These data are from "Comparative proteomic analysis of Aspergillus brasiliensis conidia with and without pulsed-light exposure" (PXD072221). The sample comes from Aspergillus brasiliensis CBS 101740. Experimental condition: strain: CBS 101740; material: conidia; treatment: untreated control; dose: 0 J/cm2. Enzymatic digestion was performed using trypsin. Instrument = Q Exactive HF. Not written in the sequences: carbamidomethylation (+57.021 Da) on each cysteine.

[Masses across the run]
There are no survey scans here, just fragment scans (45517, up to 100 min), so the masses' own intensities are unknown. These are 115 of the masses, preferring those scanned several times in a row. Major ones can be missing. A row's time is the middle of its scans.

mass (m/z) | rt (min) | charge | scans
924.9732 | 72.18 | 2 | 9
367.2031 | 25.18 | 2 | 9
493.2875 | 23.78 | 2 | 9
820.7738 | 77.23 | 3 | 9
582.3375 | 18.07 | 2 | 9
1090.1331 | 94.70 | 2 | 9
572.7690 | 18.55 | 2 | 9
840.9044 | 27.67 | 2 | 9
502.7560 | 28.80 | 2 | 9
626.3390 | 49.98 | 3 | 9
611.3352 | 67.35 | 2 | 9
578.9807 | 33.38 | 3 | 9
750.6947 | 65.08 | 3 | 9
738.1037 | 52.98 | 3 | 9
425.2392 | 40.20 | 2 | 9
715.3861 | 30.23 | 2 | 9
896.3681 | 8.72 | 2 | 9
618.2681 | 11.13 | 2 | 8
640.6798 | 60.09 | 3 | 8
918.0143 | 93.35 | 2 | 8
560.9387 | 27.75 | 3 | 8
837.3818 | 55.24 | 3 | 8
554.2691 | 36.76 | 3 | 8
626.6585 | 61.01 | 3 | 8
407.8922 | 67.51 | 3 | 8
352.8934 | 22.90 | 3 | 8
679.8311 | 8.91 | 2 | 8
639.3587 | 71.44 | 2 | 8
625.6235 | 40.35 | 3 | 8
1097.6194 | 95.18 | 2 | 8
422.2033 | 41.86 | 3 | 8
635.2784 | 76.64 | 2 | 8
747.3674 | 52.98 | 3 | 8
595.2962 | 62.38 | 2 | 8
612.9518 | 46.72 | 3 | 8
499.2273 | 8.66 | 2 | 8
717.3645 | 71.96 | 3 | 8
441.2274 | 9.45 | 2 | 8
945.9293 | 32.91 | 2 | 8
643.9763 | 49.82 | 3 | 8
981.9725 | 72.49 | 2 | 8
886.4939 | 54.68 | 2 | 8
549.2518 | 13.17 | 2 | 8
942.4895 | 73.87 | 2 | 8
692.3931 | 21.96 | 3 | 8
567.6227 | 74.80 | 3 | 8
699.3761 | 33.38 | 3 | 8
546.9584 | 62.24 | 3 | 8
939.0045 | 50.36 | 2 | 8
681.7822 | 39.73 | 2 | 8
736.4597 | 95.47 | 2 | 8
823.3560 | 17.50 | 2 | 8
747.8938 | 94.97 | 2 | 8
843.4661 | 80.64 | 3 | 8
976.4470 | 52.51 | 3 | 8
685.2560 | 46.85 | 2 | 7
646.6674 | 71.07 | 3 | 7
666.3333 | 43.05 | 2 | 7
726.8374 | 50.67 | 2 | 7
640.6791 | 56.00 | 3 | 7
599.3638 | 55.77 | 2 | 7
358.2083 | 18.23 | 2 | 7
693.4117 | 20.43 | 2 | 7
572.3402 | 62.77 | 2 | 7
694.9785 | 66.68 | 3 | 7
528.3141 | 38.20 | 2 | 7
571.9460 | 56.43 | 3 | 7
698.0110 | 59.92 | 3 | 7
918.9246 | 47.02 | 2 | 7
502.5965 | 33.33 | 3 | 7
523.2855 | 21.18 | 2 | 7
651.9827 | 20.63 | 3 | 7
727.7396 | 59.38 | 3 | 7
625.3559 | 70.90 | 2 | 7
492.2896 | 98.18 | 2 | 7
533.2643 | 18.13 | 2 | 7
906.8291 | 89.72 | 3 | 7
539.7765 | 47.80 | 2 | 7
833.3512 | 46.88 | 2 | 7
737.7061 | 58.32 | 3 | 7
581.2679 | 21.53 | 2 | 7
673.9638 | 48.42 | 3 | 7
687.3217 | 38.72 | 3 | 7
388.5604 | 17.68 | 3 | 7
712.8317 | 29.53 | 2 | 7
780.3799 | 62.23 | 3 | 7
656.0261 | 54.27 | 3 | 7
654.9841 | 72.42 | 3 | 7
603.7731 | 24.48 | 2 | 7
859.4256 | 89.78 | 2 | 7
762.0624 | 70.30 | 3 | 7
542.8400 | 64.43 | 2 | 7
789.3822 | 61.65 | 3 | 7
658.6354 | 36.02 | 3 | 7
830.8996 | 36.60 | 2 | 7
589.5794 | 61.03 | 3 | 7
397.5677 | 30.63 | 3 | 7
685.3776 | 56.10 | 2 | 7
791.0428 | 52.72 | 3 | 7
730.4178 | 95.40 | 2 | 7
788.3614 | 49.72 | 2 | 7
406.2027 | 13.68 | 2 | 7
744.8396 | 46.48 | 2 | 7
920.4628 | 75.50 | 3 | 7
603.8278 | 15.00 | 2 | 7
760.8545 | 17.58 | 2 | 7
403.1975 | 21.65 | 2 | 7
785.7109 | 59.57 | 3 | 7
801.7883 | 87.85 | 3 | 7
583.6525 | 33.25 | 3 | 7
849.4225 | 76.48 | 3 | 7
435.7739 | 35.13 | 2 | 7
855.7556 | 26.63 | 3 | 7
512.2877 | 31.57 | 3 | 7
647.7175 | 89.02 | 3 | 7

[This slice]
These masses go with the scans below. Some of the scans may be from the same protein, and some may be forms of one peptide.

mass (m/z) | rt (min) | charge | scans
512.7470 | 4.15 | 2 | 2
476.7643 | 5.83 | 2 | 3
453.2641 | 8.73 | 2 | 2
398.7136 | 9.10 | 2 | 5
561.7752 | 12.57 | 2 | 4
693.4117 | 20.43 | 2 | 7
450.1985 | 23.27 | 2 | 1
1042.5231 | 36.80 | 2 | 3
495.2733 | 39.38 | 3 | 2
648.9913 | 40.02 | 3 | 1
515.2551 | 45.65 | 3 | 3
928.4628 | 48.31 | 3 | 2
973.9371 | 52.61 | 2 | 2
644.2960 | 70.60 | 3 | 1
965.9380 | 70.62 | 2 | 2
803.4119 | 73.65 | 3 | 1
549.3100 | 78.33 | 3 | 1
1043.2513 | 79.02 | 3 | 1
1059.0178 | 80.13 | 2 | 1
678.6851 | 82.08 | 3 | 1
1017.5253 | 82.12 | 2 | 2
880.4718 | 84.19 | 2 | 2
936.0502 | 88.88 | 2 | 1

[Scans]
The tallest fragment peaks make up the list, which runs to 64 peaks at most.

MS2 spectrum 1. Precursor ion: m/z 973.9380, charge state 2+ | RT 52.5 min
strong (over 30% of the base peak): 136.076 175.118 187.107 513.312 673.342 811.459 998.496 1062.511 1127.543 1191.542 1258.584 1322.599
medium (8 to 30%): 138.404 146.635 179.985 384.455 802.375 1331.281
Match: SVYSSTMELM[Oxidation]ECPQIR (99%)
Fragment ions:
* 136.076 = imm. Y
* 175.118 = y1
* 187.107 = b2
* 513.312 = y4
* 673.342 = y5
* 802.375 = y6
* 1062.511 = y8
* 1127.543 = y9-CH4SO
* 1191.542 = y9
* 1258.584 = y10-CH4SO
* 1322.599 = y10

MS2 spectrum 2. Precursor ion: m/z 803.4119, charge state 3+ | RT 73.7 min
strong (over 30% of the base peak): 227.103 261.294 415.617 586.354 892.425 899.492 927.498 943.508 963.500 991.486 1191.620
Match: AM[Oxidation]REAGIFVPETFEDLPQTLK (90%)
Fragment ions:
* 227.103 = int PE
* 586.354 = y5
* 892.425 = b8
* 927.498 = b9-CH4SO
* 943.508 = y8
* 963.500 = a9
* 991.486 = b9
* 1191.620 = y10

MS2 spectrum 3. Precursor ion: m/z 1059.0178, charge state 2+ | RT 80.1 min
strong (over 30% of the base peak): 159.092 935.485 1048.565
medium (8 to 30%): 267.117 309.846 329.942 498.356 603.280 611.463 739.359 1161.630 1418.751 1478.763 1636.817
Match: MYWGTSETLLPVYQDVSK (90%)
Fragment ions:
* 159.092 = imm. W
* 267.117 = a2
* 739.359 = y6
* 935.485 = y8
* 1048.565 = y9
* 1161.630 = y10
* 1478.763 = y13
* 1636.817 = y15

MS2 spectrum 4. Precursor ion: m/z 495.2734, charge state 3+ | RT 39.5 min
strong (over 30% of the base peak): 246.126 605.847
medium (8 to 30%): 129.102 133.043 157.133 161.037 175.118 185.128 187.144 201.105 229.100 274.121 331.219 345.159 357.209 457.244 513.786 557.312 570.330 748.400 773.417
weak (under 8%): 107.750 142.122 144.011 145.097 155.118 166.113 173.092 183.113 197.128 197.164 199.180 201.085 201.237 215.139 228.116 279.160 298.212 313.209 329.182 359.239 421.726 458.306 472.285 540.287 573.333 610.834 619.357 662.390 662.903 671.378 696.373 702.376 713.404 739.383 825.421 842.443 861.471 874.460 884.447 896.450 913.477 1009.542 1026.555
Match: CIAIIAEGVPERR (99%)
Fragment ions:
* 133.043 = a1
* 157.133 = int IA-CO
* 166.113 = y2²⁺
* 173.092 = int AE-CO
* 175.118 = y1
* 185.128 = int IA
* 197.128 = int VP
* 201.085 = int AE
* 246.126 = a2
* 274.121 = b2
* 279.160 = y4²⁺
* 298.212 = int IAI
* 313.209 = y2-H2O
* 331.219 = y2
* 345.159 = b3
* 357.209 = y6²⁺
* 421.726 = y7²⁺
* 457.244 = y8²⁺
* 513.786 = y9²⁺
* 540.287 = y4-NH3
* 557.312 = y4
* 570.330 = y10²⁺
* 605.847 = y11²⁺
* 662.390 = y12²⁺
* 696.373 = y6-NH3
* 713.404 = y6
* 825.421 = y7-NH3
* 842.443 = y7
* 896.450 = y8-NH3
* 913.477 = y8
* 1009.542 = y9-NH3
Probably mixed in: LTAEDVIAR/2 at m/z 494.28, with b2 215.139, y3 359.239, y4 458.306, y5 573.333, y6 702.376, y7 773.417, y8 874.460

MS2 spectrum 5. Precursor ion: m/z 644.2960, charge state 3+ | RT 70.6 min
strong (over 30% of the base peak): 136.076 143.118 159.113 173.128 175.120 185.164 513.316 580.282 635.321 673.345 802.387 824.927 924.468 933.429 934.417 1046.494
Relative to scan 1, the neutral mass is about 16.00 Da lighter. Shared peaks include that scan's y1, y4, y5 and y6.
Match: SVYSSTMELMECPQIR (90%)
Fragment ions:
* 136.076 = imm. Y
* 159.113 = a2
* 175.120 = y1
* 513.316 = y4
* 673.345 = y5
* 802.387 = y6
* 933.429 = y7

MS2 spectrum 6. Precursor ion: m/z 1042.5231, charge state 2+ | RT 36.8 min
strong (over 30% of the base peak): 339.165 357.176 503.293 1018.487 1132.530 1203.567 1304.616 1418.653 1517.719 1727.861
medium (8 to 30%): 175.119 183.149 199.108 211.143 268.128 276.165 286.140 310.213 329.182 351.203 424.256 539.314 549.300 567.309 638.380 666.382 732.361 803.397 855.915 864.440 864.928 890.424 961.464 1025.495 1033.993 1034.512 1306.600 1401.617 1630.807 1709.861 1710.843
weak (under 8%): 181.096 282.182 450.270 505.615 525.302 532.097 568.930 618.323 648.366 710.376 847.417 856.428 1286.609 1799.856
Match: PTSAPLVNTANGASANDNITR (99%)
Fragment ions:
* 175.119 = y1
* 181.096 = b2-H2O
* 183.149 = int PL-CO
* 199.108 = b2
* 211.143 = int PL
* 268.128 = b3-H2O
* 276.165 = y2
* 282.182 = int APL
* 286.140 = b3
* 310.213 = int PLV
* 329.182 = a4
* 339.165 = b4-H2O
* 357.176 = b4
* 424.256 = int PLVN
* 503.293 = y4
* 525.302 = int PLVNT
* 539.314 = a6
* 549.300 = b6-H2O
* 567.309 = b6
* 618.323 = y5
* 648.366 = b7-H2O
* 666.382 = b7
* 732.361 = y6
* 803.397 = y7
* 855.915 = y17-NH3²⁺
* 864.440 = y17²⁺
* 890.424 = y8
* 961.464 = y9
* 1018.487 = y10
* 1033.993 = parent-NH3²⁺
* 1132.530 = y11
* 1203.567 = y12
* 1286.609 = y13-H2O
* 1304.616 = y13
* 1401.617 = y14-NH3
* 1418.653 = y14
* 1517.719 = y15
* 1630.807 = y16
* 1709.861 = y17-H2O
* 1710.843 = y17-NH3
* 1727.861 = y17

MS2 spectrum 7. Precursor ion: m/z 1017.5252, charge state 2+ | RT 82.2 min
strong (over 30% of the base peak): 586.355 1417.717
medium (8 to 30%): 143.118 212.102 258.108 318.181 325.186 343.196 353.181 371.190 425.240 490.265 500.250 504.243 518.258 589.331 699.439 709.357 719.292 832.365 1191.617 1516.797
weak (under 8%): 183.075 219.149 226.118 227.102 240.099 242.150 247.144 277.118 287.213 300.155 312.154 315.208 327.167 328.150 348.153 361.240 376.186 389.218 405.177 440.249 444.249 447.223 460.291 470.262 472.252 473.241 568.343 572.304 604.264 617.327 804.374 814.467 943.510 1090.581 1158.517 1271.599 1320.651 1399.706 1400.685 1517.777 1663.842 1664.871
Relative to scan 2, the neutral mass is about 374.18 Da lighter. Shared peaks include scan 2's y5, y8 and y10. Shifted by that mass: that scan's b8 to 518.258 (b5 here).
Match: EAGIFVPETFEDLPQTLK (99%)
Fragment ions:
* 183.075 = b2-H2O
* 219.149 = int FV-CO
* 226.118 = int PQ
* 227.102 = int PE
* 240.099 = b3-H2O
* 242.150 = int AGI
* 247.144 = int FV
* 258.108 = b3
* 277.118 = int FE
* 318.181 = int GIF
* 327.167 = int PQT
* 328.150 = int PET
* 343.196 = a4
* 353.181 = b4-H2O
* 361.240 = y3
* 371.190 = b4
* 389.218 = int AGIF
* 440.249 = int LPQT
* 473.241 = int FVPE
* 490.265 = a5
* 500.250 = b5-H2O
* 518.258 = b5
* 568.343 = y5-H2O
* 586.355 = y5
* 589.331 = a6
* 604.264 = int PETFE
* 617.327 = b6
* 699.439 = y6
* 709.357 = y12²⁺
* 814.467 = y7
* 943.510 = y8
* 1090.581 = y9
* 1191.617 = y10
* 1320.651 = y11
* 1399.706 = y12-H2O
* 1400.685 = y12-NH3
* 1417.717 = y12
* 1516.797 = y13
* 1663.842 = y14

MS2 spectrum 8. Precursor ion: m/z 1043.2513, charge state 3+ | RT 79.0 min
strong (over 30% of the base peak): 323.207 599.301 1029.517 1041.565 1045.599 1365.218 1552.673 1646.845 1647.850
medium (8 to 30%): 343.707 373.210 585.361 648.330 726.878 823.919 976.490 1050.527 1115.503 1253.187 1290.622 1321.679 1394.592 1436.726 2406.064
Match: GIVKPQPEPVPPKIPIDYSWAQELGLVR as its M+1 isotope (60%)
Fragment ions:
* 323.207 = int PPK
* 343.707 = y6²⁺
* 648.330 = int PQPEPV
* 823.919 = y14²⁺
* 1041.565 = y18²⁺
* 1045.599 = b10
* 1321.679 = y11
* 1365.218 = y24²⁺
* 1436.726 = y12
* 1646.845 = y14
* 1647.850 = y14 13C

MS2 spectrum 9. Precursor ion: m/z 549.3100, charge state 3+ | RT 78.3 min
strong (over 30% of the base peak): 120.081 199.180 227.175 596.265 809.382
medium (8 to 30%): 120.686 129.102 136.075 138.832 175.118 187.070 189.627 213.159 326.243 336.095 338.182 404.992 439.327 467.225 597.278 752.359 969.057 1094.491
Match: ILVLLGEVGGVEEYR (99%)
Fragment ions:
* 136.075 = imm. Y
* 175.118 = y1
* 187.070 = int GE
* 199.180 = a2
* 213.159 = int LV
* 227.175 = b2
* 326.243 = b3
* 338.182 = y2
* 439.327 = b4
* 467.225 = y3
* 596.265 = y4
* 752.359 = y6
* 809.382 = y7

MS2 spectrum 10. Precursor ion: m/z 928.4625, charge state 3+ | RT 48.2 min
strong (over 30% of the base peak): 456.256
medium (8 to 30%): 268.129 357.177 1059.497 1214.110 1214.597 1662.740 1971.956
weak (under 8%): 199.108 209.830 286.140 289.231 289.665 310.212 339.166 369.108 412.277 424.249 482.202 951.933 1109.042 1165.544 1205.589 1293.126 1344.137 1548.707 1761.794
Compared with scan 6, the neutral mass is about 699.33 Da heavier. The peaks in common include scan 6's b2, b3 and b4. Shifted by that mass, divided by the ion's charge: that scan's y17²⁺ to 1214.110 (y23²⁺ here).
Match: PTSAPLVNTANGASANDNITRFDPPSR (60%)
Fragment ions:
* 199.108 = b2
* 268.129 = b3-H2O
* 286.140 = b3
* 310.212 = int PLV
* 339.166 = b4-H2O
* 357.177 = b4
* 456.256 = y4
* 1059.497 = y20²⁺
* 1109.042 = y21²⁺
* 1205.589 = y23-NH3²⁺
* 1214.110 = y23²⁺
* 1293.126 = y25²⁺

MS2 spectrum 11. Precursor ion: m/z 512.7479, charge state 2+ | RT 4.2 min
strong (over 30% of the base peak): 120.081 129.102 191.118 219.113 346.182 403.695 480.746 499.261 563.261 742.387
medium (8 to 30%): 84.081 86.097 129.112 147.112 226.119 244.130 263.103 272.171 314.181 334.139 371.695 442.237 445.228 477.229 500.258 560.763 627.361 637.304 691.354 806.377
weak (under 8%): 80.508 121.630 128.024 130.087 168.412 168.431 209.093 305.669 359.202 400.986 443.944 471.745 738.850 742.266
Match: AFDKGM[Oxidation]SPR (99%)
Fragment ions:
* 84.081 = imm. K-NH3
* 120.081 = imm. F
* 129.112 = imm. R
* 191.118 = a2
* 219.113 = b2
* 244.130 = int DK
* 263.103 = int FD
* 272.171 = y2
* 314.181 = y6-CH4SO²⁺
* 334.139 = b3
* 346.182 = y6²⁺
* 359.202 = y3
* 371.695 = y7-CH4SO²⁺
* 403.695 = y7²⁺
* 442.237 = y4-CH4SO
* 445.228 = y8-CH4SO²⁺
* 477.229 = y8²⁺
* 480.746 = parent-CH4SO²⁺
* 499.261 = y5-CH4SO
* 563.261 = y5
* 627.361 = y6-CH4SO
* 691.354 = y6
* 742.387 = y7-CH4SO
* 806.377 = y7

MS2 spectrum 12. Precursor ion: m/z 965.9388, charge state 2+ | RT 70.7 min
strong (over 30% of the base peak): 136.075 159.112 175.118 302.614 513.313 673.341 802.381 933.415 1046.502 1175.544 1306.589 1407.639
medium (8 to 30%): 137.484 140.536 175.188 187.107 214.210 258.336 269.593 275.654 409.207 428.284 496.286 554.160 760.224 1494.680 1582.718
The same neutral mass as scan 5, in a different charge state and at about the same time. Recurring here: scan 5's y1, y4, y5, y6 and y7.
Match: SVYSSTMELMECPQIR (99%)
Fragment ions:
* 136.075 = imm. Y
* 159.112 = a2
* 175.118 = y1
* 187.107 = b2
* 496.286 = y4-NH3
* 513.313 = y4
* 673.341 = y5
* 802.381 = y6
* 933.415 = y7
* 1046.502 = y8
* 1175.544 = y9
* 1306.589 = y10
* 1407.639 = y11
* 1494.680 = y12

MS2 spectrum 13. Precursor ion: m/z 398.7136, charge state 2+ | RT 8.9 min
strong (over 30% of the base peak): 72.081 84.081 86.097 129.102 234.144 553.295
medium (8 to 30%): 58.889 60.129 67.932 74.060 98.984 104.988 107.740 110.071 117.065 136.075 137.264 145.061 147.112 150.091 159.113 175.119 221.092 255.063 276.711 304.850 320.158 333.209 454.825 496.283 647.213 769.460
Match: GSVGYVSK (99%)
Fragment ions:
* 72.081 = imm. V
* 84.081 = imm. K-NH3
* 117.065 = a2
* 129.102 = y1-H2O
* 136.075 = imm. Y
* 145.061 = b2
* 147.112 = y1
* 221.092 = int GY
* 234.144 = y2
* 320.158 = int VGY
* 333.209 = y3
* 553.295 = y5

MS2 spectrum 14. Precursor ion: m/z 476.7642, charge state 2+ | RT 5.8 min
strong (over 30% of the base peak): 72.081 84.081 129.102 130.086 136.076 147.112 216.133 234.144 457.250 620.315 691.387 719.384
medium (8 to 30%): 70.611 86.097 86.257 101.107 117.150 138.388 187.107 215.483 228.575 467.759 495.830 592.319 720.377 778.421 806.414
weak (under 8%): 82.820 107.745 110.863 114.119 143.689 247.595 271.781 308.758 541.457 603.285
Match: RGSVGYVSK (98%)
Fragment ions:
* 72.081 = imm. V
* 84.081 = imm. K-NH3
* 101.107 = imm. K
* 129.102 = y1-H2O
* 130.086 = y1-NH3
* 136.076 = imm. Y
* 147.112 = y1
* 187.107 = int SV
* 216.133 = y2-H2O
* 234.144 = y2
* 457.250 = b5
* 467.759 = parent-H2O²⁺
* 592.319 = a6
* 603.285 = b6-NH3
* 620.315 = b6
* 691.387 = a7
* 719.384 = b7
* 778.421 = a8
* 806.414 = b8

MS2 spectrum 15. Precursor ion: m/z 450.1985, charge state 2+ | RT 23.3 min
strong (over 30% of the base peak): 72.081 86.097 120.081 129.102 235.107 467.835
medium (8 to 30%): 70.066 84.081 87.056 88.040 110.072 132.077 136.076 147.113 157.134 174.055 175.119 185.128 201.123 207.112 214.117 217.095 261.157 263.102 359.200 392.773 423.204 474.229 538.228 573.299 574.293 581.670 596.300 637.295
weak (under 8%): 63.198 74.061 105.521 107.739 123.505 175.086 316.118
Match: DFVDTM[Oxidation]R (95%)
Fragment ions:
* 72.081 = imm. V
* 74.061 = imm. T
* 88.040 = a1
* 120.081 = imm. F
* 175.119 = y1
* 235.107 = a2
* 263.102 = b2
* 359.200 = y3-CH4SO
* 423.204 = y3
* 474.229 = y4-CH4SO
* 538.228 = y4
* 573.299 = y5-CH4SO
* 637.295 = y5

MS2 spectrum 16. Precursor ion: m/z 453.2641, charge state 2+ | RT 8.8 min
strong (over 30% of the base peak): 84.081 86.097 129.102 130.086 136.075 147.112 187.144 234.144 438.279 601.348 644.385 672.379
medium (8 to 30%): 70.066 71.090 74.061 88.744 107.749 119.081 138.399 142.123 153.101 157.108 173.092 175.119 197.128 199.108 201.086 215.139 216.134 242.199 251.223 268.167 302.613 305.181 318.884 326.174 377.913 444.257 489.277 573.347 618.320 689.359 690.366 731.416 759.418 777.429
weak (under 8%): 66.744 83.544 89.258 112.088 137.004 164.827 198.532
Match: RLPAYASK (95%)
Fragment ions:
* 70.066 = imm. P
* 84.081 = imm. K-NH3
* 86.097 = imm. L/I
* 112.088 = imm. R-NH3
* 129.102 = y1-H2O
* 130.086 = y1-NH3
* 136.075 = imm. Y
* 147.112 = y1
* 216.134 = y2-H2O
* 234.144 = y2
* 242.199 = a2
* 305.181 = y3
* 438.279 = b4
* 444.257 = parent-H2O²⁺
* 573.347 = a5
* 601.348 = b5
* 618.320 = y6-H2O
* 644.385 = a6
* 672.379 = b6
* 731.416 = a7
* 759.418 = b7

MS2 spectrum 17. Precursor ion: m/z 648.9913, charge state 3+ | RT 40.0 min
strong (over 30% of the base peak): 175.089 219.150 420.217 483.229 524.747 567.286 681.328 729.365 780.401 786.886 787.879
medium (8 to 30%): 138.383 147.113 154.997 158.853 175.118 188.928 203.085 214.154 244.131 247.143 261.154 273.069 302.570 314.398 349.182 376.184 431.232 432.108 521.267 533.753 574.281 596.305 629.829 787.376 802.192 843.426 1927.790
Match: AMAKHPDVDTVVNFASSR (99%)
Fragment ions:
* 175.089 = a2
* 175.118 = y1
* 203.085 = b2
* 349.182 = y3
* 376.184 = b7²⁺
* 420.217 = y4
* 431.232 = y8-H2O²⁺
* 483.229 = b9²⁺
* 521.267 = b5-H2O
* 524.747 = b10-H2O²⁺
* 533.753 = b10²⁺
* 567.286 = y5
* 574.281 = b11-H2O²⁺
* 681.328 = y6
* 780.401 = y7

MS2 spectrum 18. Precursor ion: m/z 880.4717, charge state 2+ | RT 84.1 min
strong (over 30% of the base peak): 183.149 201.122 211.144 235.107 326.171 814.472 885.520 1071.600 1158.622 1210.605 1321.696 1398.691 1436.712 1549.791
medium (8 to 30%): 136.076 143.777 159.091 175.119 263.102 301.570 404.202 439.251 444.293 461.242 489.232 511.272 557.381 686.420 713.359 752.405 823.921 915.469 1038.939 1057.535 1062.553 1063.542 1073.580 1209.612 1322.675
Match: IPIDYSWAQELGLVR (99%)
Fragment ions:
* 136.076 = imm. Y
* 159.091 = imm. W
* 175.119 = y1
* 183.149 = a2
* 211.144 = b2
* 326.171 = int PID
* 439.251 = b4
* 444.293 = y4
* 489.232 = int PIDY
* 557.381 = y5
* 686.420 = y6
* 814.472 = y7
* 823.921 = y14²⁺
* 885.520 = y8
* 1071.600 = y9
* 1158.622 = y10
* 1321.696 = y11
* 1436.712 = y12
* 1549.791 = y13

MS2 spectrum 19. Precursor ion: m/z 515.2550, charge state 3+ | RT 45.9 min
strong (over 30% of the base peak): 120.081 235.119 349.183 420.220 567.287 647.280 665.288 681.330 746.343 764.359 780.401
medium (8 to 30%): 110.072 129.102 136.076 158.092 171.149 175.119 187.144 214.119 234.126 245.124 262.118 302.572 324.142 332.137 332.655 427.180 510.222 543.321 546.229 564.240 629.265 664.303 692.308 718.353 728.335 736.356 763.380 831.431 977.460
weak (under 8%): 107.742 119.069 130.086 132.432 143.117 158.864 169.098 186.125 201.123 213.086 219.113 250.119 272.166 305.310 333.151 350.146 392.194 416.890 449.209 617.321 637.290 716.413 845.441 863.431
Relative to scan 17, this peptide measures about 401.21 Da lighter. The peaks in common include that scan's y1, y3, y4, y5, y6 and y7. Moved by the same mass, divided by the ion's charge: that scan's b10²⁺ to 333.151 (b6²⁺ here).
Match: HPDVDTVVNFASSR (99%)
Fragment ions:
* 110.072 = imm. H
* 120.081 = imm. F
* 158.092 = y1-NH3
* 175.119 = y1
* 186.125 = int VN-CO
* 201.123 = int TV
* 213.086 = int PD
* 214.119 = int VN
* 219.113 = int FA
* 235.119 = b2
* 245.124 = y2-NH3
* 262.118 = int NF
* 324.142 = b6-H2O²⁺
* 332.137 = b3-H2O
* 332.655 = y6-NH3²⁺
* 333.151 = b6²⁺
* 349.183 = y3
* 350.146 = b3
* 420.220 = y4
* 427.180 = int PDVD
* 449.209 = b4
* 546.229 = b5-H2O
* 564.240 = b5
* 567.287 = y5
* 637.290 = a6
* 647.280 = b6-H2O
* 664.303 = y6-NH3
* 665.288 = b6
* 681.330 = y6
* 746.343 = b7-H2O
* 763.380 = y7-NH3
* 764.359 = b7
* 780.401 = y7
* 863.431 = b8
* 977.460 = b9

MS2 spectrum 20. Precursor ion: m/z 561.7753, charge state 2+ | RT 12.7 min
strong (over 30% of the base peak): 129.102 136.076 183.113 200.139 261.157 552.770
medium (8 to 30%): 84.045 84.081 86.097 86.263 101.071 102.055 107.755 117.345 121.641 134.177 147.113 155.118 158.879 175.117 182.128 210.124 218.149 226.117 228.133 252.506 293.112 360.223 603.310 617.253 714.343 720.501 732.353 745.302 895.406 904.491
Match: QVYEDQVNK (99%)
Fragment ions:
* 84.045 = imm. E-H2O
* 84.081 = imm. K-NH3
* 101.071 = a1
* 102.055 = imm. E
* 129.102 = y1-H2O
* 136.076 = imm. Y
* 147.113 = y1
* 200.139 = a2
* 210.124 = b2-H2O
* 228.133 = b2
* 261.157 = y2
* 293.112 = int YE
* 360.223 = y3
* 552.770 = parent-H2O²⁺
* 603.310 = y5
* 617.253 = b5-H2O
* 714.343 = y6-H2O
* 732.353 = y6
* 895.406 = y7

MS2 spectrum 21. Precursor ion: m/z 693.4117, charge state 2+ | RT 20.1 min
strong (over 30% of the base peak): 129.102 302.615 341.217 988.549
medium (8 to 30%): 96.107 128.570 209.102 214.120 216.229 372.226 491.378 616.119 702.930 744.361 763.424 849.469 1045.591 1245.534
Match: GIVKPQPEPVPPK (90%)
Fragment ions:
* 129.102 = y1-H2O
* 341.217 = y3
* 763.424 = y7
* 849.469 = b8
* 988.549 = y9
* 1045.591 = b10

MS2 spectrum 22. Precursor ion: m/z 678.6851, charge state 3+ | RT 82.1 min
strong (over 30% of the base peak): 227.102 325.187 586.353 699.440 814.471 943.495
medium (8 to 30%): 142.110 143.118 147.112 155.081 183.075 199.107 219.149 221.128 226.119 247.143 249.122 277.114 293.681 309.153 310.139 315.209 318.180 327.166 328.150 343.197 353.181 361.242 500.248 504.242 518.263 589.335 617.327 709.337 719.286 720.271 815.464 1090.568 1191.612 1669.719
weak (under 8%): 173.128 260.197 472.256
The same neutral mass as scan 7, at another charge and at about the same time. Shared peaks include that scan's b6, y3, y5, y6, y7, y8, y9 and y10.
Match: EAGIFVPETFEDLPQTLK (99%)
Fragment ions:
* 147.112 = y1
* 183.075 = b2-H2O
* 199.107 = int PE-CO
* 219.149 = int FV-CO
* 221.128 = int TF-CO
* 226.119 = int PQ
* 227.102 = int PE
* 247.143 = int FV
* 249.122 = int TF
* 260.197 = y2
* 293.681 = y5²⁺
* 309.153 = int PQT-H2O
* 310.139 = int PET-H2O
* 318.180 = int GIF
* 325.187 = int QTL-H2O
* 327.166 = int PQT
* 328.150 = int PET
* 343.197 = int QTL
* 353.181 = b4-H2O
* 361.242 = y3
* 472.256 = y8²⁺
* 500.248 = b5-H2O
* 518.263 = b5
* 586.353 = y5
* 589.335 = a6
* 617.327 = b6
* 699.440 = y6
* 719.286 = int PETFED
* 814.471 = y7
* 943.495 = y8
* 1090.568 = y9
* 1191.612 = y10

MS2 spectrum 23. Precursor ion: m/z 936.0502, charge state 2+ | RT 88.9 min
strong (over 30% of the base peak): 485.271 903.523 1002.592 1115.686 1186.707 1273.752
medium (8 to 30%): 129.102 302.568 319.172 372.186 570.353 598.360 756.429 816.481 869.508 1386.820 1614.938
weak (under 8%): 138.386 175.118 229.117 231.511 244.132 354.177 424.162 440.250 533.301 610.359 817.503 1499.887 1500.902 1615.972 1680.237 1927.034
Match: AGKDLISALVSGLLTIGSR (99%)
Fragment ions:
* 175.118 = y1
* 229.117 = int DL
* 319.172 = y3
* 354.177 = b4-H2O
* 372.186 = b4
* 485.271 = b5
* 533.301 = y5
* 598.360 = b6
* 756.429 = b8
* 816.481 = y8
* 869.508 = b9
* 903.523 = y9
* 1002.592 = y10
* 1115.686 = y11
* 1186.707 = y12
* 1273.752 = y13
* 1386.820 = y14
* 1499.887 = y15
* 1500.902 = y15 13C
* 1614.938 = y16

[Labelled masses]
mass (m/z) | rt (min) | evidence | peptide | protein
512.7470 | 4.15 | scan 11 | AFDKGM[Oxidation]SPR | ATP citrate synthase (A0A1L9V0Q9)
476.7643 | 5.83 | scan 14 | RGSVGYVSK | ATP citrate synthase (A0A1L9V0Q9)
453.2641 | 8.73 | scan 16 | RLPAYASK | ATP citrate synthase (A0A1L9V0Q9)
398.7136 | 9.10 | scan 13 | GSVGYVSK | ATP citrate synthase (A0A1L9V0Q9)
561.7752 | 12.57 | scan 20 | QVYEDQVNK | ATP citrate synthase (A0A1L9V0Q9)
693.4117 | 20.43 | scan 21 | GIVKPQPEPVPPK | ATP citrate synthase (A0A1L9V0Q9)
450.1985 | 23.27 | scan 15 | DFVDTM[Oxidation]R | ATP citrate synthase (A0A1L9V0Q9)
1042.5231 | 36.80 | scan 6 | PTSAPLVNTANGASANDNITR | ATP citrate synthase (A0A1L9V0Q9)
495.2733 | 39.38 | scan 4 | CIAIIAEGVPERR | ATP citrate synthase (A0A1L9V0Q9)
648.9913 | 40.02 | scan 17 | AMAKHPDVDTVVNFASSR | ATP citrate synthase (A0A1L9V0Q9)
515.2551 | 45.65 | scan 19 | HPDVDTVVNFASSR | ATP citrate synthase (A0A1L9V0Q9)
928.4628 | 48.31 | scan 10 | PTSAPLVNTANGASANDNITRFDPPSR (uncertain) | ATP citrate synthase (A0A1L9V0Q9), if the peptide is right
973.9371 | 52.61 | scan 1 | SVYSSTMELM[Oxidation]ECPQIR | ATP citrate synthase (A0A1L9V0Q9)
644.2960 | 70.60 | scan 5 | SVYSSTMELMECPQIR | ATP citrate synthase (A0A1L9V0Q9)
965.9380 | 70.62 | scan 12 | SVYSSTMELMECPQIR | ATP citrate synthase (A0A1L9V0Q9)
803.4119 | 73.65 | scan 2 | AM[Oxidation]REAGIFVPETFEDLPQTLK | ATP citrate synthase (A0A1L9V0Q9)
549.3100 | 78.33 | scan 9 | ILVLLGEVGGVEEYR | ATP citrate synthase (A0A1L9V0Q9)
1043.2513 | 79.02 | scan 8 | GIVKPQPEPVPPKIPIDYSWAQELGLVR as its M+1 isotope (uncertain) | ATP citrate synthase (A0A1L9V0Q9), if the peptide is right
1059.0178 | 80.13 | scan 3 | MYWGTSETLLPVYQDVSK | ATP citrate synthase (A0A1L9V0Q9)
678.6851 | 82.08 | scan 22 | EAGIFVPETFEDLPQTLK | ATP citrate synthase (A0A1L9V0Q9)
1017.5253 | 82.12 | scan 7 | EAGIFVPETFEDLPQTLK | ATP citrate synthase (A0A1L9V0Q9)
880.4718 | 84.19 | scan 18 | IPIDYSWAQELGLVR | ATP citrate synthase (A0A1L9V0Q9)
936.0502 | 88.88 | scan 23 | AGKDLISALVSGLLTIGSR | ATP citrate synthase (A0A1L9V0Q9)

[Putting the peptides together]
- Scans 1, 2, 3, 4, 5, 6, 7, 9, 11, 12, 13, 14, 15, 16, 17, 18, 19, 20, 21, 22 and 23: 18 peptides of ATP citrate synthase (ASPBRDRAFT_113236, A0A1L9V0Q9). These scans cover residues 2-22, 86-150, 199-207, 257-271, 323-380, 426-433, 461-479 and 494-509 of its 656 residues. Scans 8 and 10 may belong here too.